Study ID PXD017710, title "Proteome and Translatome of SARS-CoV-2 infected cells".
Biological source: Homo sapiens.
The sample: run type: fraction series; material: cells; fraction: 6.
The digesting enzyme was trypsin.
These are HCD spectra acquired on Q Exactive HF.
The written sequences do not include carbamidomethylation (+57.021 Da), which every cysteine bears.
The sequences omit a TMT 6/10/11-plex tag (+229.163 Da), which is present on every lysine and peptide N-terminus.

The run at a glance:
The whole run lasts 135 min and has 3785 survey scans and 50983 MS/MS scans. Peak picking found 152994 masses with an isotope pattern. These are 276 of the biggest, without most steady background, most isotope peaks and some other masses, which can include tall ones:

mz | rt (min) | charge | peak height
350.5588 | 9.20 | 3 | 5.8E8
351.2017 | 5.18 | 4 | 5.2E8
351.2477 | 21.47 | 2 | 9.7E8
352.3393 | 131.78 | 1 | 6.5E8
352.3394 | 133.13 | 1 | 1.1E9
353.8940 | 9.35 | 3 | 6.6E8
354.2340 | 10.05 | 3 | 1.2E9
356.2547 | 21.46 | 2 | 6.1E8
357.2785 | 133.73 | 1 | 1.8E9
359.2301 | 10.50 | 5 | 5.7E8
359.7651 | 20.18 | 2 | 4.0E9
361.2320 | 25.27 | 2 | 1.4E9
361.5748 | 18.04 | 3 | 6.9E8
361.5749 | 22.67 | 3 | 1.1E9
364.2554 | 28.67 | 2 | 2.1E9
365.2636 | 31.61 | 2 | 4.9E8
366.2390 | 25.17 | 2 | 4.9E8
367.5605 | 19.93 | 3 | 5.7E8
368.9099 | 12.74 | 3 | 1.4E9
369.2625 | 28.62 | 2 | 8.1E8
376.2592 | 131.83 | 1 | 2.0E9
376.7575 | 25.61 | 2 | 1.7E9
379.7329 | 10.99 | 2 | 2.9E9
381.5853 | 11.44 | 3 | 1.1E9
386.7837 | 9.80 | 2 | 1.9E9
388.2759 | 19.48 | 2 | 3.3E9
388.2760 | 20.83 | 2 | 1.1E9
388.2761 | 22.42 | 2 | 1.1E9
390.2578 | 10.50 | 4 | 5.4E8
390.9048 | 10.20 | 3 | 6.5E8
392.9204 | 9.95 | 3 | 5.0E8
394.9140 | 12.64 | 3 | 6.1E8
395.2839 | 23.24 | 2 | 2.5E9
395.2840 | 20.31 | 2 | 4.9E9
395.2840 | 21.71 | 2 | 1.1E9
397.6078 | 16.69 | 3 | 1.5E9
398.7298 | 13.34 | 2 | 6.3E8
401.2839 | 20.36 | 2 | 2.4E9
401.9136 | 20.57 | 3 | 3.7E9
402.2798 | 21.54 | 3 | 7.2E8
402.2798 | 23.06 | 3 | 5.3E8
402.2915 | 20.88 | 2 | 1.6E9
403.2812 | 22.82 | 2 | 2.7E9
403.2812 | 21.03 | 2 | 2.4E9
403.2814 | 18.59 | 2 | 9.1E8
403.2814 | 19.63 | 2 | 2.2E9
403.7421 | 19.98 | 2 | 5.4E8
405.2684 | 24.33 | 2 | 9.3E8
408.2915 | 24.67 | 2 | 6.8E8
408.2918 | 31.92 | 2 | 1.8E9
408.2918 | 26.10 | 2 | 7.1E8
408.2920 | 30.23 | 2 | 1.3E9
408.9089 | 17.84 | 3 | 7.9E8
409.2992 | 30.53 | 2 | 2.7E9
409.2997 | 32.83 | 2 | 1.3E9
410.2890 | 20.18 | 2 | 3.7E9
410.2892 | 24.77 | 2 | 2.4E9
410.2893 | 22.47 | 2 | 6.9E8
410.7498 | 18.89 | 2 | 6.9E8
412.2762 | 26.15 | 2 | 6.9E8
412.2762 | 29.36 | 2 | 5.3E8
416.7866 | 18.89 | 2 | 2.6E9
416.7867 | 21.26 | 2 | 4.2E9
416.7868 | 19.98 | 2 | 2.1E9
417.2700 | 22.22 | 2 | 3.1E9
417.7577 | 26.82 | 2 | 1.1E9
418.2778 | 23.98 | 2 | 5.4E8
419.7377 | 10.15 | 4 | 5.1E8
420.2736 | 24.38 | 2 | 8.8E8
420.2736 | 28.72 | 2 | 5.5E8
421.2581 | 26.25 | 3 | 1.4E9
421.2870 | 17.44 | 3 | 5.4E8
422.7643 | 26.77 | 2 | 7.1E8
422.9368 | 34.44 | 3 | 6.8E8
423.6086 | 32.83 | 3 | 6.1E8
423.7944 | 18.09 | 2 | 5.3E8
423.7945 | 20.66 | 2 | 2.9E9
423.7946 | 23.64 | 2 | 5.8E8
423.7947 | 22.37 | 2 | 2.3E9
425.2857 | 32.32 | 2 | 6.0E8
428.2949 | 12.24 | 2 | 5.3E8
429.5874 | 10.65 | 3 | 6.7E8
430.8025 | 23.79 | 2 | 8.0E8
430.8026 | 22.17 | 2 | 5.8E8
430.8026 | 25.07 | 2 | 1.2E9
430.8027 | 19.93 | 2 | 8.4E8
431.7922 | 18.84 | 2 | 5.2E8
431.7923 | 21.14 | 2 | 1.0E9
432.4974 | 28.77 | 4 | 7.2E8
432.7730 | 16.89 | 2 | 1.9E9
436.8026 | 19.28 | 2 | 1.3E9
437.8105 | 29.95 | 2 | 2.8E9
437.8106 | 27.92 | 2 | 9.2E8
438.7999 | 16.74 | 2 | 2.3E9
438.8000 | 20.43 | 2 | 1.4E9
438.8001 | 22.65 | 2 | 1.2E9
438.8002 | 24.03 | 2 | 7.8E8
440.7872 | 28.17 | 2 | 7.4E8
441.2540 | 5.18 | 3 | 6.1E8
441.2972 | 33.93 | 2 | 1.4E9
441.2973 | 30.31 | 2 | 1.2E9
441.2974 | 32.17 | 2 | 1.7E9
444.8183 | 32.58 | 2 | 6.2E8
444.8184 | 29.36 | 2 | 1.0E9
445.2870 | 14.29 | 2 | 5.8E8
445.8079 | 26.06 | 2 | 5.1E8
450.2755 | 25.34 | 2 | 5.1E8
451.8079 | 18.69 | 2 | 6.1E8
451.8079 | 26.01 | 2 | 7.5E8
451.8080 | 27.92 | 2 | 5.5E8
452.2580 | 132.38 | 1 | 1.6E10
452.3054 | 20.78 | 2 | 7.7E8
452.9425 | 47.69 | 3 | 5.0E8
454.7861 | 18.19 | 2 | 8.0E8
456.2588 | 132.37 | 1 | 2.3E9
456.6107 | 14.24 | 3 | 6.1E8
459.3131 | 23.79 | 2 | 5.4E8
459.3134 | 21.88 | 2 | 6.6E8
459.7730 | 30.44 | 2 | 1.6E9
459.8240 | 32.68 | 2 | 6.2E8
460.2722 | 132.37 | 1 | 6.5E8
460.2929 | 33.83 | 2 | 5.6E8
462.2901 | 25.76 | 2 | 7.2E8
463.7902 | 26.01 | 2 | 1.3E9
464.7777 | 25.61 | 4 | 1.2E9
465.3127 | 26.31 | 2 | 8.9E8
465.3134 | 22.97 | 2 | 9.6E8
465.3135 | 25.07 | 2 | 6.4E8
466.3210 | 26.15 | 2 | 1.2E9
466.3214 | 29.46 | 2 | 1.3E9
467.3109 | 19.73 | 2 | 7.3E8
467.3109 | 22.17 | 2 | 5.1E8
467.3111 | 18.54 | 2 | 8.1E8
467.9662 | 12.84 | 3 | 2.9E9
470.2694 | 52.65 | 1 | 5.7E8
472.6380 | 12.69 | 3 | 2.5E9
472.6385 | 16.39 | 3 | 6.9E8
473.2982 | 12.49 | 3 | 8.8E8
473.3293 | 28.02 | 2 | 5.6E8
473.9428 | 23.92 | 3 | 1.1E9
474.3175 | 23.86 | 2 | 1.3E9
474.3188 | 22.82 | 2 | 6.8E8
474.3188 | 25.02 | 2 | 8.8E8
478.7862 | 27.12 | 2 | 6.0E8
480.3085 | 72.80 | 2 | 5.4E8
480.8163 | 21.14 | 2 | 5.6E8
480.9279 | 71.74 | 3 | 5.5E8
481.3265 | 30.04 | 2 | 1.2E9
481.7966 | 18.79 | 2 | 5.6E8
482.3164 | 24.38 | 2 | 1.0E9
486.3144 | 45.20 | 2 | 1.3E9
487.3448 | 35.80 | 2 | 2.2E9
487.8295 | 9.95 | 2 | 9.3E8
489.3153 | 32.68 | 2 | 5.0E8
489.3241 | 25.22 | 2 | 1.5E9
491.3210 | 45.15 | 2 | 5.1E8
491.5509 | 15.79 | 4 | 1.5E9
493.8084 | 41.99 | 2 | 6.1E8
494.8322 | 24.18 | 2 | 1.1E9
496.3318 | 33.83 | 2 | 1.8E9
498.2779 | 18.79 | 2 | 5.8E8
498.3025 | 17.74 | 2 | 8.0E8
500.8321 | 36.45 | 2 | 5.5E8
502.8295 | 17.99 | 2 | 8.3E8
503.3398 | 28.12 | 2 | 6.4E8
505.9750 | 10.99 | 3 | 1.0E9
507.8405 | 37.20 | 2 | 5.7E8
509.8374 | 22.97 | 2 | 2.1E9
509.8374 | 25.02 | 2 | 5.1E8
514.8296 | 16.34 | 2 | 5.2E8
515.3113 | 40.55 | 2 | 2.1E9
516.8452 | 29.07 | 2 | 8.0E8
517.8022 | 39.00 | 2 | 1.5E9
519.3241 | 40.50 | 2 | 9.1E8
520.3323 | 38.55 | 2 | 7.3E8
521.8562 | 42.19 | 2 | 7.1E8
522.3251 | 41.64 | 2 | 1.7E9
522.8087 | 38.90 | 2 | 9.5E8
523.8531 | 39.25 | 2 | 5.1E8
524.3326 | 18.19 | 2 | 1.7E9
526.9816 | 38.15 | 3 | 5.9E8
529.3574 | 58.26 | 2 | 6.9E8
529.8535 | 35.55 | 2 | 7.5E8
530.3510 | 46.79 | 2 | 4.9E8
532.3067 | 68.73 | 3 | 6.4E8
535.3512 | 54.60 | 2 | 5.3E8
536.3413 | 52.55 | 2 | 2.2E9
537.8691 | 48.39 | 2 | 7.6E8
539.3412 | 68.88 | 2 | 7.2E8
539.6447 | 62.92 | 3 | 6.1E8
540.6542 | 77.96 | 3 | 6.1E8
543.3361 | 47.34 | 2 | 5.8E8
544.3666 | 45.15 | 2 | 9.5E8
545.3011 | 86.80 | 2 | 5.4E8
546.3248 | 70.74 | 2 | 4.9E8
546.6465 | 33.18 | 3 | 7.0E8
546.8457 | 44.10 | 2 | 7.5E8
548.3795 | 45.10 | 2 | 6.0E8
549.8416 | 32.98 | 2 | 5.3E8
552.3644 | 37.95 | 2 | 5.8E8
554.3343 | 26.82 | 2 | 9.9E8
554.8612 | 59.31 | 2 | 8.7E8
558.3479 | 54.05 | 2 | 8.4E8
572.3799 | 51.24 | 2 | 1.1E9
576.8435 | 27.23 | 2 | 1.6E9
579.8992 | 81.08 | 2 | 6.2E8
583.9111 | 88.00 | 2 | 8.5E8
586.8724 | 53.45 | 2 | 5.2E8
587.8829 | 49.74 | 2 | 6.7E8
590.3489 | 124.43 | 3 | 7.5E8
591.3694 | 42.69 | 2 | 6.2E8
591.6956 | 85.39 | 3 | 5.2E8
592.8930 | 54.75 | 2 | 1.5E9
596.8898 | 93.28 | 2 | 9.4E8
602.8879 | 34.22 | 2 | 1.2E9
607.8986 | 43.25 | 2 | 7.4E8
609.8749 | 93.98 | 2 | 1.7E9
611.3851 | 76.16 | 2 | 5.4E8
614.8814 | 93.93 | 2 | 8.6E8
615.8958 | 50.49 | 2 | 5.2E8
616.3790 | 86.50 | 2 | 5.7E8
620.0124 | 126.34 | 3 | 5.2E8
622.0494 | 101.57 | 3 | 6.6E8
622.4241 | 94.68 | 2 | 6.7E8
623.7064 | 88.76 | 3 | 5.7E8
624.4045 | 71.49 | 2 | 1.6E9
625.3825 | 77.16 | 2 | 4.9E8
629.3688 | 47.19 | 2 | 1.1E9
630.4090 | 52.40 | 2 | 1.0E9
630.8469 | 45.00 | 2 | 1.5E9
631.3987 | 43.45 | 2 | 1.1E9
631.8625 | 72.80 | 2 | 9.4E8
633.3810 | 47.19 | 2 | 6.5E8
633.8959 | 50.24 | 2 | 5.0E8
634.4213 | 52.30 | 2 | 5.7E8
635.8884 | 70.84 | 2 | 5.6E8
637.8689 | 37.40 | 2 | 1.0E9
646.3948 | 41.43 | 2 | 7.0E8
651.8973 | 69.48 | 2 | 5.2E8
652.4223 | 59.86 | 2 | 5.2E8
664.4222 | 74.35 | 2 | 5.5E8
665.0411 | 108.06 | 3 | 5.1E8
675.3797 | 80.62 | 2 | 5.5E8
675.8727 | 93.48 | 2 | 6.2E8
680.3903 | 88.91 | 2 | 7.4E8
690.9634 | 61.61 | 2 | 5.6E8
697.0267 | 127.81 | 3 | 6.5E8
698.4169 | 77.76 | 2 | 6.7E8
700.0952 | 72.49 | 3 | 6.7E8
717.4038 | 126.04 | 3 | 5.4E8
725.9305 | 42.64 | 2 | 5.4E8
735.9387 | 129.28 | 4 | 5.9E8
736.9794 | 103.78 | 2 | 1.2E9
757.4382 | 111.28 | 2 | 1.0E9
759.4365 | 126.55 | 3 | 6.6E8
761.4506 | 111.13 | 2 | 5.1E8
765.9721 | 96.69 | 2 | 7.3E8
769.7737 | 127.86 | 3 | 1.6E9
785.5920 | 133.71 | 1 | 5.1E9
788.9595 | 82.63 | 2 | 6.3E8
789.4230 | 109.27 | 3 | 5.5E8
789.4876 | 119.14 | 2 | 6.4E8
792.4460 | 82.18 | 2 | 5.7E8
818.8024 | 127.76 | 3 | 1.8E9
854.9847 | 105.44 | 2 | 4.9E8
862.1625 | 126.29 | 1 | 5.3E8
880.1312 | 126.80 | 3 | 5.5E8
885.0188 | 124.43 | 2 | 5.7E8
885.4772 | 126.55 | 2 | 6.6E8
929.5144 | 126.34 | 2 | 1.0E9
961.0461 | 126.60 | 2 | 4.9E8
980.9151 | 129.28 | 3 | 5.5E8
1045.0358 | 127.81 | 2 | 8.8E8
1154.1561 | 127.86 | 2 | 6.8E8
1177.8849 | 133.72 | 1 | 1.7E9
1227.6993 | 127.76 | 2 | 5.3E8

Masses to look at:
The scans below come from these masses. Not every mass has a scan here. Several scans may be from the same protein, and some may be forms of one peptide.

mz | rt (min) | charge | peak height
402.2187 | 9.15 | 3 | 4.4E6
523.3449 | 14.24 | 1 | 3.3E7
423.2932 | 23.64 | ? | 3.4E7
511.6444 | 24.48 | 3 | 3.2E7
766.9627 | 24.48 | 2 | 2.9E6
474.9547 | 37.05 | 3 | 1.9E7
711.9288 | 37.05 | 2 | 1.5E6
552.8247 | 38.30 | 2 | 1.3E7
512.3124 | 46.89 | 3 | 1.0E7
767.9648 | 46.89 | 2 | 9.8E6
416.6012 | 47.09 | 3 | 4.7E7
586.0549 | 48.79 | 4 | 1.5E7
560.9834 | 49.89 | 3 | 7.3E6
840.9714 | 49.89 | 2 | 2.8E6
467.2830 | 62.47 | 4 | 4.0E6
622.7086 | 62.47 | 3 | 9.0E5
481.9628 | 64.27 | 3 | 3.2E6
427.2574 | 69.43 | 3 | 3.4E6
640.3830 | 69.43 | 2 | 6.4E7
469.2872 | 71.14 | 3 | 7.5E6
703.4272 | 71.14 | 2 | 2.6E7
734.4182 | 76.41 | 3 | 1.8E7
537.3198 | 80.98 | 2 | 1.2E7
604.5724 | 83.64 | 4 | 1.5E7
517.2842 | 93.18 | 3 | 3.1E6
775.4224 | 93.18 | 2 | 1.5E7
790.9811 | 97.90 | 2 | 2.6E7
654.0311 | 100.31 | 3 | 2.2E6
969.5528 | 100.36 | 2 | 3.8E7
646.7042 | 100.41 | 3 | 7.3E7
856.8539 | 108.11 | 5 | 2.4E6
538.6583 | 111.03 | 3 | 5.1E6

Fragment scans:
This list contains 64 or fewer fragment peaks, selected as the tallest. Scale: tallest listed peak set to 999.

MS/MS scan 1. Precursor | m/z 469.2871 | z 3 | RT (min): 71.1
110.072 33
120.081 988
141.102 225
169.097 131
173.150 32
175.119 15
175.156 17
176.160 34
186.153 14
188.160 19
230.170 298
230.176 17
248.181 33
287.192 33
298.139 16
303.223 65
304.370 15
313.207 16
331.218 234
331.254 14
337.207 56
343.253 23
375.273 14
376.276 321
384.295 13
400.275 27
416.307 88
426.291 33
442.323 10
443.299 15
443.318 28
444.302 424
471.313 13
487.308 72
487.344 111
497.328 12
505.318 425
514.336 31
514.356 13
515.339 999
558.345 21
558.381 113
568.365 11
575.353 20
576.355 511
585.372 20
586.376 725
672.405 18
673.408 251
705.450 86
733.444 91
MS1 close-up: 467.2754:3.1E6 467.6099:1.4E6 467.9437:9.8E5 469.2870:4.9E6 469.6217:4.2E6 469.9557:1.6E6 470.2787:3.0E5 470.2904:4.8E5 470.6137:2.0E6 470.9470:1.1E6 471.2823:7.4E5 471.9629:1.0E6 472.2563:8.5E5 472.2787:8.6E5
Peptide matches: {"TLAAFPAEK": 0.99}
From: Serine/threonine-protein phosphatase CPPED1 (CPPED1, Q9BRF8)
Matched peaks:
120.081: imm(F)
141.102: PA-CO internal
169.097: PA internal
230.170: cleaved tag
298.139: PAE internal
303.223: a1
331.218: b1
337.207: y4²⁺
376.276: y1
416.307: a2
426.291: b2-H2O
444.302: b2
487.308: y2-H2O
487.344: a3
497.328: b3-H2O
505.318: y2
515.339: b3
558.345: y3-H2O
558.381: a4
568.365: b4-H2O
576.355: y3
586.376: b4
673.408: y4
705.450: a5
733.444: b5

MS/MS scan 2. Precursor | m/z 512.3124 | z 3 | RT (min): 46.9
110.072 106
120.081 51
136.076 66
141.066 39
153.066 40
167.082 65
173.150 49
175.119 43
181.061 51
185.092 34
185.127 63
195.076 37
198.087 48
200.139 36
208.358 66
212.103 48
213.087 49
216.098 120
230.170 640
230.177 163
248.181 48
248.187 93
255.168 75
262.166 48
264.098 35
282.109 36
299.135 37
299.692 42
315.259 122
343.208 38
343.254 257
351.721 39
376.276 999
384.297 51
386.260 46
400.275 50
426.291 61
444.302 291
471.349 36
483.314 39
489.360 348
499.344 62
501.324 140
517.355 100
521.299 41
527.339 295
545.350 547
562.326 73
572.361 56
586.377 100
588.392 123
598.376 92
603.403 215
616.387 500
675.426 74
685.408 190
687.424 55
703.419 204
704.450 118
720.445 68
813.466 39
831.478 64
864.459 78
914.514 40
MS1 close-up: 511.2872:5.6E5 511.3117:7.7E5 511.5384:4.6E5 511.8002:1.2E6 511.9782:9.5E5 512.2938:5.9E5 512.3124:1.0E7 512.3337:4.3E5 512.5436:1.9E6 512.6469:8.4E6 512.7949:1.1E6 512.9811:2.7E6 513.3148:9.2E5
Peptide matches: {"LTTASQTNIK": 0.99}
From: U3 small nucleolar RNA-associated protein NOL7 (NOL7, Q9UMY1)
Matched peaks:
198.087: SQ-H2O internal
216.098: SQ internal
230.170: cleaved tag
315.259: a1
343.254: b1
376.276: y1
426.291: b2-H2O
444.302: b2
471.349: y2-H2O
489.360: y2
517.355: a3
527.339: b3-H2O
545.350: b3
586.377: y3-NH3
588.392: a4
598.376: b4-H2O
603.403: y3
616.387: b4
675.426: a5
685.408: b5-H2O
687.424: y4-NH3
703.419: b5
704.450: y4
813.466: b6-H2O
831.478: b6
914.514: b7-H2O

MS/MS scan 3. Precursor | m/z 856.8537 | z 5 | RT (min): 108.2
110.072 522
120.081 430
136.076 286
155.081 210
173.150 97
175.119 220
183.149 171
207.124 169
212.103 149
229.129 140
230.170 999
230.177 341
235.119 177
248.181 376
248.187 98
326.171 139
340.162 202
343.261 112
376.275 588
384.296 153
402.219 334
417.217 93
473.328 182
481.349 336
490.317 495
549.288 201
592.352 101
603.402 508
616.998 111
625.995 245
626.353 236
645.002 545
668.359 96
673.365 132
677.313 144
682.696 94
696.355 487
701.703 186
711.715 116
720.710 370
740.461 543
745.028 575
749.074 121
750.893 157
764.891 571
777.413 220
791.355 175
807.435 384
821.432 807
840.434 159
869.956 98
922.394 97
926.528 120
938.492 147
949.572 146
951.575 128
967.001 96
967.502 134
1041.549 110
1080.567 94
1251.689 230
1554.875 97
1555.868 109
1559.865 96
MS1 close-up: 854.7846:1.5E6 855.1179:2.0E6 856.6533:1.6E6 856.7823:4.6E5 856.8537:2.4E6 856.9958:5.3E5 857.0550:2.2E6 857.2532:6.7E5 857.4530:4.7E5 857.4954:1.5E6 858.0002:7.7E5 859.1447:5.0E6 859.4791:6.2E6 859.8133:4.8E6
Peptide matches: not identified

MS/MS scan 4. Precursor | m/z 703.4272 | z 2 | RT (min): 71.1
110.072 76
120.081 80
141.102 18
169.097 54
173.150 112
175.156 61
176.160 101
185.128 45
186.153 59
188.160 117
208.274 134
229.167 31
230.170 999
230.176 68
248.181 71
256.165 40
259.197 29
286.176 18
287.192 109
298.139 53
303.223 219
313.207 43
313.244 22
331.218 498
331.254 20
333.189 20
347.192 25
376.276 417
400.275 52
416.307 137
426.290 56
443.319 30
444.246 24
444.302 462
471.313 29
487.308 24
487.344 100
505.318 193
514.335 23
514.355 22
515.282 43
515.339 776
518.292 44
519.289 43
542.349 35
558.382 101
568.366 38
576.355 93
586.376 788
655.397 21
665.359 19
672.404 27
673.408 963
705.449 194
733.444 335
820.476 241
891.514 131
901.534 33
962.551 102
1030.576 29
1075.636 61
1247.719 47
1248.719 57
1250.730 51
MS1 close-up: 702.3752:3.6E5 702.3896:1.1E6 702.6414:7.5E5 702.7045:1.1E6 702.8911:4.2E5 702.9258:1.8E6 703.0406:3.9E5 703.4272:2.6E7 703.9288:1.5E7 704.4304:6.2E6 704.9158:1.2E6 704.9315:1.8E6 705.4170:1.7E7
Same neutral mass as scan 1, in a different charge state and at about the same time. Shared peaks include that scan's b2, b3, b4, b5, y1, y2, y3 and y4.
Peptide matches: {"TLAAFPAEK": 0.99}
From: Serine/threonine-protein phosphatase CPPED1 (CPPED1, Q9BRF8)
Matched peaks:
120.081: imm(F)
141.102: PA-CO internal
169.097: PA internal
185.128: LA internal
230.170: cleaved tag
256.165: LAA internal
298.139: PAE internal
303.223: a1
331.218: b1
376.276: y1
416.307: a2
426.290: b2-H2O
444.302: b2
487.308: y2-H2O
487.344: a3
505.318: y2
515.339: b3
558.382: a4
568.366: b4-H2O
576.355: y3
586.376: b4
655.397: y4-H2O
673.408: y4
705.449: a5
733.444: b5
820.476: y5
891.514: y6
901.534: b7
962.551: y7
1030.576: b8
1075.636: y8

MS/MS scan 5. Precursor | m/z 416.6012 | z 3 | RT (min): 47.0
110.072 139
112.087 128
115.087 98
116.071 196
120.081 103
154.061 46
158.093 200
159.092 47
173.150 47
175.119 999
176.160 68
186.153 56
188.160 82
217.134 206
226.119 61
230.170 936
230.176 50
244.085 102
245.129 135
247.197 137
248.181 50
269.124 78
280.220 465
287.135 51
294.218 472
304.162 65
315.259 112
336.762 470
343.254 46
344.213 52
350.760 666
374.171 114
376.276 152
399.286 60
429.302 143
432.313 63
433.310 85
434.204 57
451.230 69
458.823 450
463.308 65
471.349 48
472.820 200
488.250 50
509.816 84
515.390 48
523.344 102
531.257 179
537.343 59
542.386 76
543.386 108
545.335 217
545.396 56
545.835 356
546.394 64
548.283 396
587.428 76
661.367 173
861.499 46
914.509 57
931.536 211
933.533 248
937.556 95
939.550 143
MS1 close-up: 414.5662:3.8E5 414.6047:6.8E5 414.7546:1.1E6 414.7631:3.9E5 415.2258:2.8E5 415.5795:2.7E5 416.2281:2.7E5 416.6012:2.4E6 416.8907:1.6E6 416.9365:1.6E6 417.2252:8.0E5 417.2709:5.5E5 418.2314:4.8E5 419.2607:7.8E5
Peptide matches: not identified

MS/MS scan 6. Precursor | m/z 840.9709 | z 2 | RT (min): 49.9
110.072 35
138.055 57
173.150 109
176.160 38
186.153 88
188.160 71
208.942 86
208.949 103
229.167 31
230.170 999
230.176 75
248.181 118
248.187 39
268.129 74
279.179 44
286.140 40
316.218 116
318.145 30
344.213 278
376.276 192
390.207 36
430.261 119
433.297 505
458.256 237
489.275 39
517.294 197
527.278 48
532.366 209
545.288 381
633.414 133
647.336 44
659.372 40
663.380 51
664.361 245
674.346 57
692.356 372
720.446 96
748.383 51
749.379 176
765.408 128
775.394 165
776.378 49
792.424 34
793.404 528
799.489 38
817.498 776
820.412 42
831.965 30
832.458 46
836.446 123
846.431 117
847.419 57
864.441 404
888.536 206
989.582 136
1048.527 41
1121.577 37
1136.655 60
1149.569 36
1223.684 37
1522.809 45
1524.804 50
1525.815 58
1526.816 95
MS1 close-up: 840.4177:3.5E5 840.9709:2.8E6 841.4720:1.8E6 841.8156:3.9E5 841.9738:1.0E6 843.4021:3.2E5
Peptide matches: {"NNSFTAPSTVGK": 0.99}
From: Poly(A)-specific ribonuclease PARN (PARN, O95453)
Matched peaks:
230.170: cleaved tag
268.129: PST-H2O internal
286.140: PST internal
316.218: a1
344.213: b1
376.276: y1
430.261: a2
433.297: y2
458.256: b2
517.294: a3
527.278: b3-H2O
532.366: y3
545.288: b3
633.414: y4
664.361: a4
674.346: b4-H2O
692.356: b4
720.446: y5
765.408: a5
775.394: b5-H2O
776.378: b5-NH3
793.404: b5
799.489: y6-H2O
817.498: y6
831.965: precursor-H2O²⁺
832.458: precursor-NH3²⁺
836.446: a6
846.431: b6-H2O
847.419: b6-NH3
864.441: b6
888.536: y7
989.582: y8
1048.527: b8
1121.577: a9
1136.655: y9
1149.569: b9
1223.684: y10

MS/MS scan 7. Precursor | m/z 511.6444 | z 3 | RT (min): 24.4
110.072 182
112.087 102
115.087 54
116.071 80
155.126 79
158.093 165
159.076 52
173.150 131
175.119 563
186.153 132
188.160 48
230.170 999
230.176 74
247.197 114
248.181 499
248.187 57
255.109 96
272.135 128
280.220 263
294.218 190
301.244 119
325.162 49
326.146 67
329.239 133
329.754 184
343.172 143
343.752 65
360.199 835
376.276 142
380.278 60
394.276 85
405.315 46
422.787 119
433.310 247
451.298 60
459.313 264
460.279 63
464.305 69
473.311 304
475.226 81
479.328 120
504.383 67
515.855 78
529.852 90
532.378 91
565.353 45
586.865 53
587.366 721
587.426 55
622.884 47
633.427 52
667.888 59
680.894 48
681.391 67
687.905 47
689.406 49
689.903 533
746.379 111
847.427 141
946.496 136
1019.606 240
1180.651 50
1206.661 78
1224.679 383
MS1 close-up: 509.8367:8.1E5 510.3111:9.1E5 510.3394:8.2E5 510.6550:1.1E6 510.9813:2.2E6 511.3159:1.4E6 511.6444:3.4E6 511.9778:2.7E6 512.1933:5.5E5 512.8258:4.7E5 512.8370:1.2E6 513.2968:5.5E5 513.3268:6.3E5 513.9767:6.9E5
Peptide matches: {"KVTGTLDANR": 0.99}
From: Fascin (FSCN1, Q16658)
Matched peaks:
112.087: imm(R-NH3)
158.093: y1-NH3
175.119: y1
230.170: cleaved tag
272.135: y2-NH3
294.218: b1²⁺
343.172: y3-NH3
343.752: b2²⁺
360.199: y3
394.276: b3²⁺
422.787: b4²⁺
464.305: b5-H2O²⁺
473.311: b5²⁺
475.226: y4
529.852: b6²⁺
587.366: b7²⁺
587.426: b1
622.884: b8²⁺
746.379: y7
847.427: y8
946.496: y9

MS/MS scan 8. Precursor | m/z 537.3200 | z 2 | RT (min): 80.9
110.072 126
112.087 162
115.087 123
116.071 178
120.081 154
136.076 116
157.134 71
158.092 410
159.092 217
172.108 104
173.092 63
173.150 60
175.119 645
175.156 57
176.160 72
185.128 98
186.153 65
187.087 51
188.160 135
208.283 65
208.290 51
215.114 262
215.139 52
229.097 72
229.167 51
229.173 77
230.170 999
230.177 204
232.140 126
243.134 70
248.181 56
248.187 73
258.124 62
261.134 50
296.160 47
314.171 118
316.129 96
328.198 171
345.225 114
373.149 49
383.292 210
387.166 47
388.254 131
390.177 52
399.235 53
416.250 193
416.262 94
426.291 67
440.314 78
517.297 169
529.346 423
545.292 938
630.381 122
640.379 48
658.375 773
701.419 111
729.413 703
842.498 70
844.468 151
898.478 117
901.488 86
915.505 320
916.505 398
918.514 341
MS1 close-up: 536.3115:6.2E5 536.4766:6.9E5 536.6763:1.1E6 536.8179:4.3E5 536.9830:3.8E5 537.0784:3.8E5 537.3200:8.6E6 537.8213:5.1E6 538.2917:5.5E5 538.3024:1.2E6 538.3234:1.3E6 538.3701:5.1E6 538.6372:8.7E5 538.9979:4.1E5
Peptide matches: {"WELALGR": 0.99}
From: Apolipoprotein E (APOE, P02649)
Matched peaks:
112.087: imm(R-NH3)
157.134: LA-CO internal
158.092: y1-NH3
159.092: imm(W)
175.119: y1
185.128: LA internal
215.114: y2-NH3
215.139: EL-CO internal
230.170: cleaved tag
232.140: y2
243.134: EL internal
296.160: ELA-H2O internal
314.171: ELA internal
328.198: y3-NH3
345.225: y3
388.254: a1
399.235: y4-NH3
416.250: b1
416.262: y4
517.297: a2
529.346: y5
545.292: b2
630.381: a3
640.379: y6-H2O
658.375: b3
701.419: a4
729.413: b4
842.498: b5

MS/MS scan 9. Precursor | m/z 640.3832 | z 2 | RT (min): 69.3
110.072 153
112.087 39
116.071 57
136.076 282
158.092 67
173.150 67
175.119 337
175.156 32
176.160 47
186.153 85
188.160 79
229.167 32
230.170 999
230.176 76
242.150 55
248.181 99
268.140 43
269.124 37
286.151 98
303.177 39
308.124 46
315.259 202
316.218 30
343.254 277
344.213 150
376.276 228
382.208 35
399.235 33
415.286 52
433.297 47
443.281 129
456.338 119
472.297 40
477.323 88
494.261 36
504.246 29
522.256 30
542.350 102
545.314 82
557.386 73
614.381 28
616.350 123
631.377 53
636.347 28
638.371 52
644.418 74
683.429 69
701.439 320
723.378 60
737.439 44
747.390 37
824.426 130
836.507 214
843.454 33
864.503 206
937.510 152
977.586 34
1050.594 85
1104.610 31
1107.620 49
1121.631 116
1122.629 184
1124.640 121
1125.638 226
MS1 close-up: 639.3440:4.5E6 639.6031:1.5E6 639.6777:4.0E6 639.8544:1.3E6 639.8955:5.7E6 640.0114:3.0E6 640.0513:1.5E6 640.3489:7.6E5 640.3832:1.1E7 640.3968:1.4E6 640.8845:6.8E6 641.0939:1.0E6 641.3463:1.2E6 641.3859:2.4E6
Peptide matches: {"LLTSGYLQR": 0.99}
From: Ubiquitin thioesterase OTUB1 (OTUB1, Q96FW1)
Matched peaks:
112.087: imm(R-NH3)
136.076: imm(Y)
158.092: y1-NH3
175.119: y1
230.170: cleaved tag
286.151: y2-NH3
303.177: y2
308.124: SGY internal
315.259: a1
343.254: b1
399.235: y3-NH3
456.338: b2
557.386: b3
631.377: precursor-H2O²⁺
636.347: y5
644.418: b4
683.429: b5-H2O
701.439: b5
723.378: y6
824.426: y7
836.507: a6
864.503: b6
937.510: y8
977.586: b7

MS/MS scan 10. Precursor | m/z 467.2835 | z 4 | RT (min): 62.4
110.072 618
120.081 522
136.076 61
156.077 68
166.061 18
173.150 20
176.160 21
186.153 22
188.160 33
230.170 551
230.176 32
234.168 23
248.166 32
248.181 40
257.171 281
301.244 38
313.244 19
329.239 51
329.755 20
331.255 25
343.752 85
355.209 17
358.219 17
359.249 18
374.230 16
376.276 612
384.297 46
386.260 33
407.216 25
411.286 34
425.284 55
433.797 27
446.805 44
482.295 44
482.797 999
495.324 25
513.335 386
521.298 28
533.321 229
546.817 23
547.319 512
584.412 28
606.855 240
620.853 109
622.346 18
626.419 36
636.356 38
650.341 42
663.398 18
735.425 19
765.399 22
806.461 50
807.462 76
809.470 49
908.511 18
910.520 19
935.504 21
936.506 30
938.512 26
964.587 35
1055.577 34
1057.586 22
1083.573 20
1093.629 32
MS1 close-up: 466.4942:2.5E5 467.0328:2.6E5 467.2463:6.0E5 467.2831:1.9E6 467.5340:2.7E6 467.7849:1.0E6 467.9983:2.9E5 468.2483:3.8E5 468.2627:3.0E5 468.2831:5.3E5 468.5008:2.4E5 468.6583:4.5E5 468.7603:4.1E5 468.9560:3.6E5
Peptide matches: {"VKYDEFIHK": 0.99}
From: Calmodulin-like protein 4 (CALML4, Q96GE6)
Matched peaks:
110.072: imm(H)
120.081: imm(F)
136.076: imm(Y)
230.170: cleaved tag
257.171: y2²⁺
301.244: a1
329.239: b1
343.752: b2²⁺
359.249: y1-NH3
376.276: y1
425.284: b3²⁺
482.797: b4²⁺
495.324: y2-H2O
513.335: y2
547.319: b5²⁺
620.853: b6²⁺
626.419: y3
636.356: KYD internal
765.399: KYDE internal
964.587: b4
1093.629: b5

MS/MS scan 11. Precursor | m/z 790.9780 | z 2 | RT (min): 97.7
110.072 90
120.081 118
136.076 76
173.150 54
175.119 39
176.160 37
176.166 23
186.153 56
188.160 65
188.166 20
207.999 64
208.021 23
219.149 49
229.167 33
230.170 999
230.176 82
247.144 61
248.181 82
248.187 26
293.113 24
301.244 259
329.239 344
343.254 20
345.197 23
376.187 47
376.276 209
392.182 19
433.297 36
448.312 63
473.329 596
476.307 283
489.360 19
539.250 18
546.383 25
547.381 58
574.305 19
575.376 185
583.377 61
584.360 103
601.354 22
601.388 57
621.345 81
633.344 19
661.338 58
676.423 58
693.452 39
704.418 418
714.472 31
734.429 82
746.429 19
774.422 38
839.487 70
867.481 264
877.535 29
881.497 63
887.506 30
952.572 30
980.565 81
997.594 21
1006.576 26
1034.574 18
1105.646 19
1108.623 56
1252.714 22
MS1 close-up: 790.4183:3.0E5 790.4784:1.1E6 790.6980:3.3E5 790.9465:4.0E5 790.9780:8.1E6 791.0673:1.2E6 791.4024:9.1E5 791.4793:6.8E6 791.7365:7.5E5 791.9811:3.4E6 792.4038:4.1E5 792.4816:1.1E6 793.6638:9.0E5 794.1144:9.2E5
Peptide matches: {"VFVEYIQPK": 0.99}
From: Ubiquitin conjugation factor E4 A (UBE4A, Q14139)
Matched peaks:
120.081: imm(F)
136.076: imm(Y)
219.149: FV-CO internal
230.170: cleaved tag
247.144: FV internal
293.113: EY internal
301.244: a1
329.239: b1
376.187: FVE internal
376.276: y1
392.182: VEY internal
448.312: a2
473.329: y2
476.307: b2
539.250: FVEY internal
547.381: a3
575.376: b3
583.377: y3-H2O
584.360: y3-NH3
601.388: y3
676.423: a4
704.418: b4
714.472: y4
839.487: a5
867.481: b5
877.535: y5
952.572: a6
980.565: b6
1006.576: y6
1105.646: y7
1108.623: b7
1252.714: y8

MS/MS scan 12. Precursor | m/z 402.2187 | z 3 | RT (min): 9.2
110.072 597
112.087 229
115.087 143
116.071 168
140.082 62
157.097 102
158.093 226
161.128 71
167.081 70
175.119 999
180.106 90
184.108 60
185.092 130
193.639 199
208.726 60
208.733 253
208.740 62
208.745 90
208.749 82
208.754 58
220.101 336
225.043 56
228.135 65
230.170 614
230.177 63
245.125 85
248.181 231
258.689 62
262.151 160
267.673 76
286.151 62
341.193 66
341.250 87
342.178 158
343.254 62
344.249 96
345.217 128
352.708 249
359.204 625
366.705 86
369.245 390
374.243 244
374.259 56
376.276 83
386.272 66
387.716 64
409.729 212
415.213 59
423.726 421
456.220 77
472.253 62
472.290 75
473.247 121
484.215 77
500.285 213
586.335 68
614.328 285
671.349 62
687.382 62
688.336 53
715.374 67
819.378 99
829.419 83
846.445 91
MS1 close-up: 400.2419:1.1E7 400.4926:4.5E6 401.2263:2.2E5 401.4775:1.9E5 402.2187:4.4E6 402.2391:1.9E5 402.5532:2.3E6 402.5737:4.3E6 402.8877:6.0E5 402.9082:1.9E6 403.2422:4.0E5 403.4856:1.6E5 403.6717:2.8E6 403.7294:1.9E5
Peptide matches: {"RMNTNPSR": 0.99}
From: Large ribosomal subunit protein uL13 (RPL13A, P40429)
Matched peaks:
112.087: imm(R-NH3)
157.097: PS-CO internal
158.093: y1-NH3
167.081: PS-H2O internal
175.119: y1
180.106: y3²⁺
185.092: PS internal
193.639: b1²⁺
230.170: cleaved tag
245.125: y2-NH3
262.151: y2
341.193: y3-H2O
342.178: y3-NH3
359.204: y3
366.705: b4²⁺
386.272: b1
415.213: b5-NH3²⁺
423.726: b5²⁺
456.220: y4-NH3
472.253: b6²⁺
473.247: y4
500.285: b2-NH3
614.328: b3-NH3
688.336: y6
715.374: b4-NH3
819.378: y7
829.419: b5-NH3
846.445: b5

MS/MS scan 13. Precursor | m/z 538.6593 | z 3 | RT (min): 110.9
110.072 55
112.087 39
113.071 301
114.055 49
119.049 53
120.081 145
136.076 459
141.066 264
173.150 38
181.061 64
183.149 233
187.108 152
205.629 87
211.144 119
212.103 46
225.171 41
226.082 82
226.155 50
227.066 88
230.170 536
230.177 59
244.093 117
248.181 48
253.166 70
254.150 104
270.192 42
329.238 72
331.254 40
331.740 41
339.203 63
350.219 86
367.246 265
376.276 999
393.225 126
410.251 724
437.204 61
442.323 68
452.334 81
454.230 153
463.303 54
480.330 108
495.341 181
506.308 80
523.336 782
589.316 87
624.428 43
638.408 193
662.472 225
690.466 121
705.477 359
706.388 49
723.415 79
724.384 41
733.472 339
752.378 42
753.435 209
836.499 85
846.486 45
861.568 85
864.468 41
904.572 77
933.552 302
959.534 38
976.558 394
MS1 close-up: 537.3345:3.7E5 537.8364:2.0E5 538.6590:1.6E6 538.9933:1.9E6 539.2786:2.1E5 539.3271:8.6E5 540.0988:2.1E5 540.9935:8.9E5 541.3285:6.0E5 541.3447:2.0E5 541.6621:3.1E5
Peptide matches: {"VPPPLDQYVK": 0.80}
From: Putative lipid scramblase CLPTM1 (CLPTM1, O96005), if the peptide is right
Matched peaks:
136.076: imm(Y)
230.170: cleaved tag
329.238: b1
376.276: y1
454.230: PLDQ internal
495.341: a3
523.336: b3
638.408: y3
705.477: a5
733.472: b5
864.468: y5-NH3
959.534: b7-NH3
976.558: b7

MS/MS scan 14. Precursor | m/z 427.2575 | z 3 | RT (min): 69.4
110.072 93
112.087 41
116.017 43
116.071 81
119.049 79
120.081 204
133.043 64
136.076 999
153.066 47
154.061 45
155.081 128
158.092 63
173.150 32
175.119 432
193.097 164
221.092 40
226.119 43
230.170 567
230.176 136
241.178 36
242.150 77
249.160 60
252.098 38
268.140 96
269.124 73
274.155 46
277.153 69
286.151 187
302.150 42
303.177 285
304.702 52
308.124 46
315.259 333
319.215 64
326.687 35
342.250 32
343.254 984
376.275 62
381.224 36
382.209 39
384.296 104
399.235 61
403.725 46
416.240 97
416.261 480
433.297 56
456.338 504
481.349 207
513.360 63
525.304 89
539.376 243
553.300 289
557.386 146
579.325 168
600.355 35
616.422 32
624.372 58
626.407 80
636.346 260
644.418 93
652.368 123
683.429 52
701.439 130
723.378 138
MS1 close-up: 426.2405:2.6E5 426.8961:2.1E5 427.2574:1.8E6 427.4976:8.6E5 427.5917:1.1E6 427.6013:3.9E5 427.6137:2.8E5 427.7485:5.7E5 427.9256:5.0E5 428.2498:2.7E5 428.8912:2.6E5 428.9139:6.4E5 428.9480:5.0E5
Same neutral mass as scan 9, at another charge and at about the same time. The peaks in common include that scan's b2, b3, b4, b5, y1, y2, y5 and y6.
Peptide matches: {"LLTSGYLQR": 0.99}
From: Ubiquitin thioesterase OTUB1 (OTUB1, Q96FW1)
Matched peaks:
112.087: imm(R-NH3)
136.076: imm(Y)
158.092: y1-NH3
175.119: y1
193.097: GY-CO internal
221.092: GY internal
230.170: cleaved tag
242.150: LQ internal
249.160: YL-CO internal
277.153: YL internal
286.151: y2-NH3
303.177: y2
308.124: SGY internal
315.259: a1
343.254: b1
399.235: y3-NH3
416.261: y3
456.338: b2
539.376: b3-H2O
557.386: b3
579.325: y4
616.422: a4
626.407: b4-H2O
636.346: y5
644.418: b4
683.429: b5-H2O
701.439: b5
723.378: y6

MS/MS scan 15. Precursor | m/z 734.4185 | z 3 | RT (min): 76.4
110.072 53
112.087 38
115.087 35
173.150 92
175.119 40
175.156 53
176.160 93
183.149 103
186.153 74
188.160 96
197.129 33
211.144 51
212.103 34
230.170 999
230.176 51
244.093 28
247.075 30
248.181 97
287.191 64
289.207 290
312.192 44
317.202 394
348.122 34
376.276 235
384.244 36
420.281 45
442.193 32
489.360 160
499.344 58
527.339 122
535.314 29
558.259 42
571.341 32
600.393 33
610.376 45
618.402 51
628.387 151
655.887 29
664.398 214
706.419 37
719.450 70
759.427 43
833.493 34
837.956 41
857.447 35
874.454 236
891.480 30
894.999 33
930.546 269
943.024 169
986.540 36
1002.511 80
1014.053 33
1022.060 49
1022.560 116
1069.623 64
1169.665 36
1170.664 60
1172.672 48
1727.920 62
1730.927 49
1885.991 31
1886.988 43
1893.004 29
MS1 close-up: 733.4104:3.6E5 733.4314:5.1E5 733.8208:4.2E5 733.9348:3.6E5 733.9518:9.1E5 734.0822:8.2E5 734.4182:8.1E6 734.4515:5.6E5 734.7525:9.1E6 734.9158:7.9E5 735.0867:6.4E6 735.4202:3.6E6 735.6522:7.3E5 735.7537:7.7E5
Peptide matches: {"SPLTMDQIRPNTELK": 0.99}
From: Ubiquitin conjugation factor E4 A (UBE4A, Q14139)
Matched peaks:
112.087: imm(R-NH3)
183.149: PL-CO internal
211.144: PL internal
212.103: PN internal
230.170: cleaved tag
244.093: DQ internal
247.075: MD internal
289.207: a1
312.192: PLT internal
317.202: b1
348.122: TMD internal
376.276: y1
442.193: PNTE internal
489.360: y2
499.344: a3
527.339: b3
535.314: y7-NH3²⁺
558.259: PLTMD internal
600.393: y3-H2O
610.376: b4-H2O
618.402: y3
628.387: b4
655.887: y9-NH3²⁺
664.398: y9²⁺
719.450: y4
759.427: b5
833.493: y5
837.956: y12²⁺
874.454: b6
930.546: y6
943.024: y14²⁺
1002.511: b7
1069.623: y7-NH3

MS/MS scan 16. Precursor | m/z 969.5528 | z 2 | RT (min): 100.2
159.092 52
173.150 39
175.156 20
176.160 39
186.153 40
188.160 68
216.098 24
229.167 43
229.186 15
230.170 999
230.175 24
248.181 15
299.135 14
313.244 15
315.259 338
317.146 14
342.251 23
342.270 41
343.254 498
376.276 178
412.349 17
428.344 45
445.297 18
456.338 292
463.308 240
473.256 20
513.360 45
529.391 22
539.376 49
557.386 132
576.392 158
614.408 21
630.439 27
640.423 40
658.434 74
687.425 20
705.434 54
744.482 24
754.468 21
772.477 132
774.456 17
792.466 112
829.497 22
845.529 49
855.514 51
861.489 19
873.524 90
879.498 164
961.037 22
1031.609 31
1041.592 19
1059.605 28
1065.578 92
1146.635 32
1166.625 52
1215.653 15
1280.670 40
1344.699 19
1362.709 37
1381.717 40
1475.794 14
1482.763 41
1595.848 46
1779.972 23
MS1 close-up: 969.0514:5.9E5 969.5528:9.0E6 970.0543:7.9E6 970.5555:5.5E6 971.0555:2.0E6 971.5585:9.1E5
Peptide matches: {"ILTTNTWSSELSK": 0.99}
From: UDP-glucose 6-dehydrogenase (UGDH, O60701)
Matched peaks:
159.092: imm(W)
216.098: TN internal
230.170: cleaved tag
299.135: TTN-H2O internal
315.259: a1
317.146: TTN internal
343.254: b1
376.276: y1
428.344: a2
445.297: y2-H2O
456.338: b2
463.308: y2
529.391: a3
539.376: b3-H2O
557.386: b3
576.392: y3
630.439: a4
640.423: b4-H2O
658.434: b4
687.425: y4-H2O
705.434: y4
744.482: a5
754.468: b5-H2O
772.477: b5
774.456: y5-H2O
792.466: y5
845.529: a6
855.514: b6-H2O
861.489: y6-H2O
873.524: b6
879.498: y6
961.037: precursor-NH3²⁺
1031.609: a7
1041.592: b7-H2O
1059.605: b7
1065.578: y7
1146.635: b8
1166.625: y8
1215.653: b9-H2O
1280.670: y9
1344.699: b10-H2O
1362.709: b10
1381.717: y10
1475.794: b11
1482.763: y11
1595.848: y12

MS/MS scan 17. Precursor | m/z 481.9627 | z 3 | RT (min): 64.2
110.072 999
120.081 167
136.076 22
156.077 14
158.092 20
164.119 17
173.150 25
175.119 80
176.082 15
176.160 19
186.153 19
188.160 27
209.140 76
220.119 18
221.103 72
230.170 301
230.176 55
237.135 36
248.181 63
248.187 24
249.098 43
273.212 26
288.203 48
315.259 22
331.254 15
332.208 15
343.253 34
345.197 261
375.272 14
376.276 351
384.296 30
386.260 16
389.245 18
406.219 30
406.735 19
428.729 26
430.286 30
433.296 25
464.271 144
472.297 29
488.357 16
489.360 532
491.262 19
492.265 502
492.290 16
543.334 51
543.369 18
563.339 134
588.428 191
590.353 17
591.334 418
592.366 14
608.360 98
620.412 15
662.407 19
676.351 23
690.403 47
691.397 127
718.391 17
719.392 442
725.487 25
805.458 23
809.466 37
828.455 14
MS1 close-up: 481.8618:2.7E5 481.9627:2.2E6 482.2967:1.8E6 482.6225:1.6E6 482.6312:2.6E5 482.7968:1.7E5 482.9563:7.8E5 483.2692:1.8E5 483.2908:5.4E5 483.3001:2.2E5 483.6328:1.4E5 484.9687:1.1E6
Peptide matches: {"DFVQHVLK": 0.99}
From: Beta-1,3-galactosyl-O-glycosyl-glycoprotein beta-1,6-N-acetylglucosaminyltransferase 3 (GCNT3, O95395)
Matched peaks:
110.072: imm(H)
120.081: imm(F)
209.140: HV-CO internal
230.170: cleaved tag
237.135: HV internal
345.197: b1
376.276: y1
428.729: b5²⁺
464.271: a2
489.360: y2
492.265: b2
563.339: a3
588.428: y3
591.334: b3
691.397: a4
719.392: b4
725.487: y4

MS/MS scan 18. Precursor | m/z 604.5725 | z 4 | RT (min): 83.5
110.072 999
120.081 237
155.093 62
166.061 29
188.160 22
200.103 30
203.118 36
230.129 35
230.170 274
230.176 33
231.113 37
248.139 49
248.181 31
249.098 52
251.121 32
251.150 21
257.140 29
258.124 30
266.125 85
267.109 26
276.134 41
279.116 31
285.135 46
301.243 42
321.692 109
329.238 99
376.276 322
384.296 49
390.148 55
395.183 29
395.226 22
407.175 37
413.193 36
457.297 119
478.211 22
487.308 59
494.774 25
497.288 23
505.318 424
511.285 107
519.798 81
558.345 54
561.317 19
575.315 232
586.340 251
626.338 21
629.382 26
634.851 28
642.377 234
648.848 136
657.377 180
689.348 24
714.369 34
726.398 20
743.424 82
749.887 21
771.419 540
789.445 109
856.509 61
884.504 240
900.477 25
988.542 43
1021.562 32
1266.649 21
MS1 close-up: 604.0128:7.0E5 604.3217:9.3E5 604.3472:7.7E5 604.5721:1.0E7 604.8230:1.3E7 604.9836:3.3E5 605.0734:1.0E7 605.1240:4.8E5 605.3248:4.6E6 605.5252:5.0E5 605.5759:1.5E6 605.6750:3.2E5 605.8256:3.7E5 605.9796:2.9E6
Peptide matches: {"VQEANIHQFMAQFHEK": 0.99}
From: Ubiquitin conjugation factor E4 A (UBE4A, Q14139)
Matched peaks:
110.072: imm(H)
120.081: imm(F)
200.103: AQ internal
230.170: cleaved tag
248.139: QF-CO internal
249.098: HE-H2O internal
251.121: FM-CO internal
251.150: IH internal
257.140: FH-CO internal
266.125: HQ internal
267.109: HE internal
276.134: QF internal
279.116: FM internal
285.135: FH internal
301.243: a1
321.692: y3²⁺
329.238: b1
376.276: y1
395.226: y4²⁺
407.175: QFM internal
413.193: HQF internal
457.297: b2
478.211: QFMA internal
487.308: y2-H2O
494.774: y6²⁺
505.318: y2
511.285: b7²⁺
558.345: a3
575.315: b8²⁺
586.340: b3
629.382: a4
642.377: y3
648.848: b9²⁺
657.377: b4
689.348: y9-NH3²⁺
714.369: b10²⁺
743.424: a5
749.887: b11²⁺
771.419: b5
789.445: y4
856.509: a6
884.504: b6
900.477: y5-NH3
988.542: y6
1021.562: b7
1266.649: y8

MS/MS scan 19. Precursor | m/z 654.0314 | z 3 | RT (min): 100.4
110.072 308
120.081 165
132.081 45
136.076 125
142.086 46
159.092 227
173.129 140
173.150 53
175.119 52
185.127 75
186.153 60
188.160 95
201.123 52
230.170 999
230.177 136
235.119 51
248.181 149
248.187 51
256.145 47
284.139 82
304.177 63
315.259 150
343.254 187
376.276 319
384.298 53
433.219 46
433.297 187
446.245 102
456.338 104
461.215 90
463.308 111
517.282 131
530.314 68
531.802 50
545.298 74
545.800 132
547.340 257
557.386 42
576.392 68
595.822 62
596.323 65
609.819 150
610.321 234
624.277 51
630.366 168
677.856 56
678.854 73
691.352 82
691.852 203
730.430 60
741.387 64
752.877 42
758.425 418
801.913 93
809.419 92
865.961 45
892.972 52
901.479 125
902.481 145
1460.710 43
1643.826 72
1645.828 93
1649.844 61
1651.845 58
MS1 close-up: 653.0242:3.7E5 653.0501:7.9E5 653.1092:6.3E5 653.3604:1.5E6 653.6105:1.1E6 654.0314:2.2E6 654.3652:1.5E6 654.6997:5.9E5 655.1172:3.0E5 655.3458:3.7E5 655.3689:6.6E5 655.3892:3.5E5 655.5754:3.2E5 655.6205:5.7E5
Compared with scan 16, this peptide measures about 21.98 Da heavier. The peaks in common include that scan's b1, b2, b3, y1, y2 and y3. Shifted by that mass: that scan's y6 to 901.479.
Peptide matches: {"ILTTNTWSSELSK with a sodium ion in place of a proton (+21.982 Da); the site is not settled": 0.90}
From: UDP-glucose 6-dehydrogenase (UGDH, O60701)
Matched peaks:
159.092: imm(W)
230.170: cleaved tag
315.259: a1
343.254: b1
376.276: y1
456.338: b2
463.308: y2
557.386: b3
576.392: y3
752.877: y11²⁺
809.419: y12²⁺
901.479: y6

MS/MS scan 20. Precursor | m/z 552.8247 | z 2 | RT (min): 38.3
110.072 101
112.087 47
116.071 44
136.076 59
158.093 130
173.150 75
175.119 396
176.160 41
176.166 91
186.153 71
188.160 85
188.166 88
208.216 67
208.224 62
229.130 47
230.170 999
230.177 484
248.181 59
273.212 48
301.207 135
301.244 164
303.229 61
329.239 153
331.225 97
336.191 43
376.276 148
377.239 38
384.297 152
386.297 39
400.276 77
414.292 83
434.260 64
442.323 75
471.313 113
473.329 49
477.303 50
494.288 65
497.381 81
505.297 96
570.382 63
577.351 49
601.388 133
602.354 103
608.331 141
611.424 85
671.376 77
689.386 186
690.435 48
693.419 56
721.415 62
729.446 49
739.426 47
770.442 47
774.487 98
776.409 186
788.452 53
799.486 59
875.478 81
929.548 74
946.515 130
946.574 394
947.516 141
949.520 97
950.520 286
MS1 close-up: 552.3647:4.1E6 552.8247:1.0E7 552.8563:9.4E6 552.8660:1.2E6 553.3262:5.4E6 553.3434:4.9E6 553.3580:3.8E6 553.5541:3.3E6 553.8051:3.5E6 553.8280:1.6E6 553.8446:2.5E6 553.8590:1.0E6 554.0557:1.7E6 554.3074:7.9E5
Peptide matches: {"VAAMSVAAR": 0.99}
From: Pre-mRNA-splicing factor ATP-dependent RNA helicase DHX16 (DHX16, O60231)
Matched peaks:
112.087: imm(R-NH3)
158.093: y1-NH3
175.119: y1
229.130: y2-NH3
230.170: cleaved tag
301.244: a1
329.239: b1
400.276: b2
471.313: b3
602.354: b4
671.376: b5-H2O
689.386: b5
770.442: b6-H2O
776.409: y8
788.452: b6

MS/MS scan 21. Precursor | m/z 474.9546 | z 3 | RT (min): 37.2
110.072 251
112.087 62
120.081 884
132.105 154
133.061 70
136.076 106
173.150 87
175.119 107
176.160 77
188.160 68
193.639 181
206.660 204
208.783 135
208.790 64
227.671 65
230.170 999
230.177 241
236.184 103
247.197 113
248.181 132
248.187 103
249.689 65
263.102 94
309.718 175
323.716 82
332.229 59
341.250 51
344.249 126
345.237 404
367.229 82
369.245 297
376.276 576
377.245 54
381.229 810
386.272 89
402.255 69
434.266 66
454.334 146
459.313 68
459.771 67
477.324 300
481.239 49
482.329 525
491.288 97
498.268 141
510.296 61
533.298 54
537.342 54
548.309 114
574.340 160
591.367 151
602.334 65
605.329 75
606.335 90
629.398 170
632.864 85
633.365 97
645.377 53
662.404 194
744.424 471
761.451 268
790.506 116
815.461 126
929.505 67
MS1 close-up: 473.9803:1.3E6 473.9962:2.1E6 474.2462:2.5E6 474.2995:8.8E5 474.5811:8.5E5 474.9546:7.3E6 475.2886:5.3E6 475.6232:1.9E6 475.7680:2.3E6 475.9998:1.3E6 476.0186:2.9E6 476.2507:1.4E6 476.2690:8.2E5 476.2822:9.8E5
Peptide matches: {"RIFDANTK": 0.99}
From: UDP-glucose 6-dehydrogenase (UGDH, O60701)
Matched peaks:
112.087: imm(R-NH3)
120.081: imm(F)
193.639: b1²⁺
230.170: cleaved tag
263.102: FD internal
323.716: b3²⁺
376.276: y1
381.229: b4²⁺
386.272: b1
459.313: y2-H2O
477.324: y2
482.329: b2-NH3
574.340: y3-NH3
591.367: y3
629.398: b3-NH3
645.377: y4-NH3
662.404: y4
744.424: b4-NH3
761.451: b4
815.461: b5-NH3
929.505: b6-NH3

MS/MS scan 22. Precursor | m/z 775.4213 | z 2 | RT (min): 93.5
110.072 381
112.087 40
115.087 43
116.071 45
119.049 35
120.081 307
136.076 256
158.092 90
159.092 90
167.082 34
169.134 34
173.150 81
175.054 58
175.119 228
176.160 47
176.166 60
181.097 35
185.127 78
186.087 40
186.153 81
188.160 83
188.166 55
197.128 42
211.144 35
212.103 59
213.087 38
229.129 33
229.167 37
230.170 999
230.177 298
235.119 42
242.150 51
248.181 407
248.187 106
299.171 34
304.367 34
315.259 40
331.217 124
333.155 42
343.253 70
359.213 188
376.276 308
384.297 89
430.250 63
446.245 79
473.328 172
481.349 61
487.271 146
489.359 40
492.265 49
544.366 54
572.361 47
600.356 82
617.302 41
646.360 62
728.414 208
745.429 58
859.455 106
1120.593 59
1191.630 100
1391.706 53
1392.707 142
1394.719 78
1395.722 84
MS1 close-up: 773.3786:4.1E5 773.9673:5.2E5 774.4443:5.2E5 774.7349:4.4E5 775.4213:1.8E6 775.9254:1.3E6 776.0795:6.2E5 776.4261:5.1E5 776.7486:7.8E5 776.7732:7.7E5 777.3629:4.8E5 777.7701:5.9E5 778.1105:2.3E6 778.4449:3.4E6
Peptide matches: {"EAGLQMFGQLAR": 0.99}
From: Ubiquitin conjugation factor E4 A (UBE4A, Q14139)
Matched peaks:
112.087: imm(R-NH3)
120.081: imm(F)
158.092: y1-NH3
175.119: y1
229.129: y2-NH3
230.170: cleaved tag
242.150: AGL internal
299.171: GLQ internal
331.217: a1
333.155: FGQ internal
359.213: b1
430.250: b2
487.271: b3
572.361: a4
600.356: b4
728.414: b5
859.455: b6
1120.593: y10
1191.630: y11

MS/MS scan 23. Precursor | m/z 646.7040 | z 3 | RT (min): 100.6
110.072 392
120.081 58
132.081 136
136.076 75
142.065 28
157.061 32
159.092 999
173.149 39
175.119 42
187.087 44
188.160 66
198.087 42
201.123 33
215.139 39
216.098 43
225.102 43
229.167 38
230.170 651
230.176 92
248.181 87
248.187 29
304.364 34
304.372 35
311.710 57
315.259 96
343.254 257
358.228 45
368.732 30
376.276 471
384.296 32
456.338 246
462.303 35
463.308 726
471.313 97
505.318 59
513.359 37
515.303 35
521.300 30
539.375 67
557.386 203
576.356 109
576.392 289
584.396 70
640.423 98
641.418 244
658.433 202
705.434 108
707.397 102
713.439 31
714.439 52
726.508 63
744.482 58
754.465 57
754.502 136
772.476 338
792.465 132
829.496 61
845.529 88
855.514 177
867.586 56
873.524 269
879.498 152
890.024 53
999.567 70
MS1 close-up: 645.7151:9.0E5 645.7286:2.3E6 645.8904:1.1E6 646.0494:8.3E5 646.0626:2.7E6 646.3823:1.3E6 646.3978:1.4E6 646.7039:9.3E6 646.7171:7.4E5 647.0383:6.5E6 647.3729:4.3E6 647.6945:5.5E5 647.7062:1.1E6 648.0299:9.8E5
Same neutral mass as scan 16, at another charge and at about the same time. Shared peaks include scan 16's b5, b6, y1, y2, y3, y4, y5 and y6.
Peptide matches: {"ILTTNTWSSELSK": 0.99}
From: UDP-glucose 6-dehydrogenase (UGDH, O60701)
Matched peaks:
159.092: imm(W)
198.087: TN-H2O internal
201.123: LS internal
215.139: LT internal
216.098: TN internal
230.170: cleaved tag
315.259: a1
343.254: b1
376.276: y1
456.338: b2
463.308: y2
539.375: b3-H2O
557.386: b3
576.392: y3
640.423: b4-H2O
658.433: b4
705.434: y4
744.482: a5
754.465: b5-H2O
772.476: b5
792.465: y5
845.529: a6
855.514: b6-H2O
873.524: b6
879.498: y6

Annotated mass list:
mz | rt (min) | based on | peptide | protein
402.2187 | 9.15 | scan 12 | RMNTNPSR | RPL13A
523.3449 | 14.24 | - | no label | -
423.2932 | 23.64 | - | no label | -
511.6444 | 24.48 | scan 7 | KVTGTLDANR | FSCN1
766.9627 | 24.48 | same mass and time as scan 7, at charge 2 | KVTGTLDANR | FSCN1
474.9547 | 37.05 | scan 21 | RIFDANTK | UGDH
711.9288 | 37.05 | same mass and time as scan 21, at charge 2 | RIFDANTK | UGDH
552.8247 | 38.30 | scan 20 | VAAMSVAAR | DHX16
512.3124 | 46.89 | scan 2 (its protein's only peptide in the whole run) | LTTASQTNIK | NOL7 (rests on one peptide)
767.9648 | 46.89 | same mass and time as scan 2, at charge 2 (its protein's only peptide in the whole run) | LTTASQTNIK | NOL7 (rests on one peptide)
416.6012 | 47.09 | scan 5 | no label | -
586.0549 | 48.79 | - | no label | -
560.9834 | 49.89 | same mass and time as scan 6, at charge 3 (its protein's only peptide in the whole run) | NNSFTAPSTVGK | PARN (rests on one peptide)
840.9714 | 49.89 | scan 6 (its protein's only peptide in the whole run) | NNSFTAPSTVGK | PARN (rests on one peptide)
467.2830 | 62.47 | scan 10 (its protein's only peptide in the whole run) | VKYDEFIHK | CALML4 (rests on one peptide)
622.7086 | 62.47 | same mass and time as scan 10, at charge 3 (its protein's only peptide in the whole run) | VKYDEFIHK | CALML4 (rests on one peptide)
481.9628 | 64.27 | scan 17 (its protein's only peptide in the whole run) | DFVQHVLK | GCNT3 (rests on one peptide)
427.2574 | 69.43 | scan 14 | LLTSGYLQR | OTUB1
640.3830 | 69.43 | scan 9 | LLTSGYLQR | OTUB1
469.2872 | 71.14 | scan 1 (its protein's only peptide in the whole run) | TLAAFPAEK | CPPED1 (rests on one peptide)
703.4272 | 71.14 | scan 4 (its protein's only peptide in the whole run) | TLAAFPAEK | CPPED1 (rests on one peptide)
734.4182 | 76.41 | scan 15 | SPLTMDQIRPNTELK | UBE4A
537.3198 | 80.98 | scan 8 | WELALGR | APOE
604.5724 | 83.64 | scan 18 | VQEANIHQFMAQFHEK | UBE4A
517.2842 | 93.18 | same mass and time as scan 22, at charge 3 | EAGLQMFGQLAR | UBE4A
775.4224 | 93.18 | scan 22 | EAGLQMFGQLAR | UBE4A
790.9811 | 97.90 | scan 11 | VFVEYIQPK | UBE4A
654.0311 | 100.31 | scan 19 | ILTTNTWSSELSK + a sodium ion in place of a proton (+21.982 Da) (site open) | UGDH
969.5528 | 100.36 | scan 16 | ILTTNTWSSELSK | UGDH
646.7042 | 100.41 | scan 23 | ILTTNTWSSELSK | UGDH
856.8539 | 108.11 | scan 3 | no label | -
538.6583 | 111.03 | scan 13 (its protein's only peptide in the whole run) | VPPPLDQYVK (uncertain) | CLPTM1, if the peptide is right (rests on one peptide)

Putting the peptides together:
- Scans 11, 15, 18 and 22: 4 peptides of Ubiquitin conjugation factor E4 A (UBE4A, Q14139). These scans cover residues 309-317, 365-380, 833-844 and 1034-1048 of its 1066 residues.
- Scans 16, 19, 21 and 23: 2 peptides of UDP-glucose 6-dehydrogenase (UGDH, O60701). These scans cover residues 142-149 and 208-220 of its 494 residues.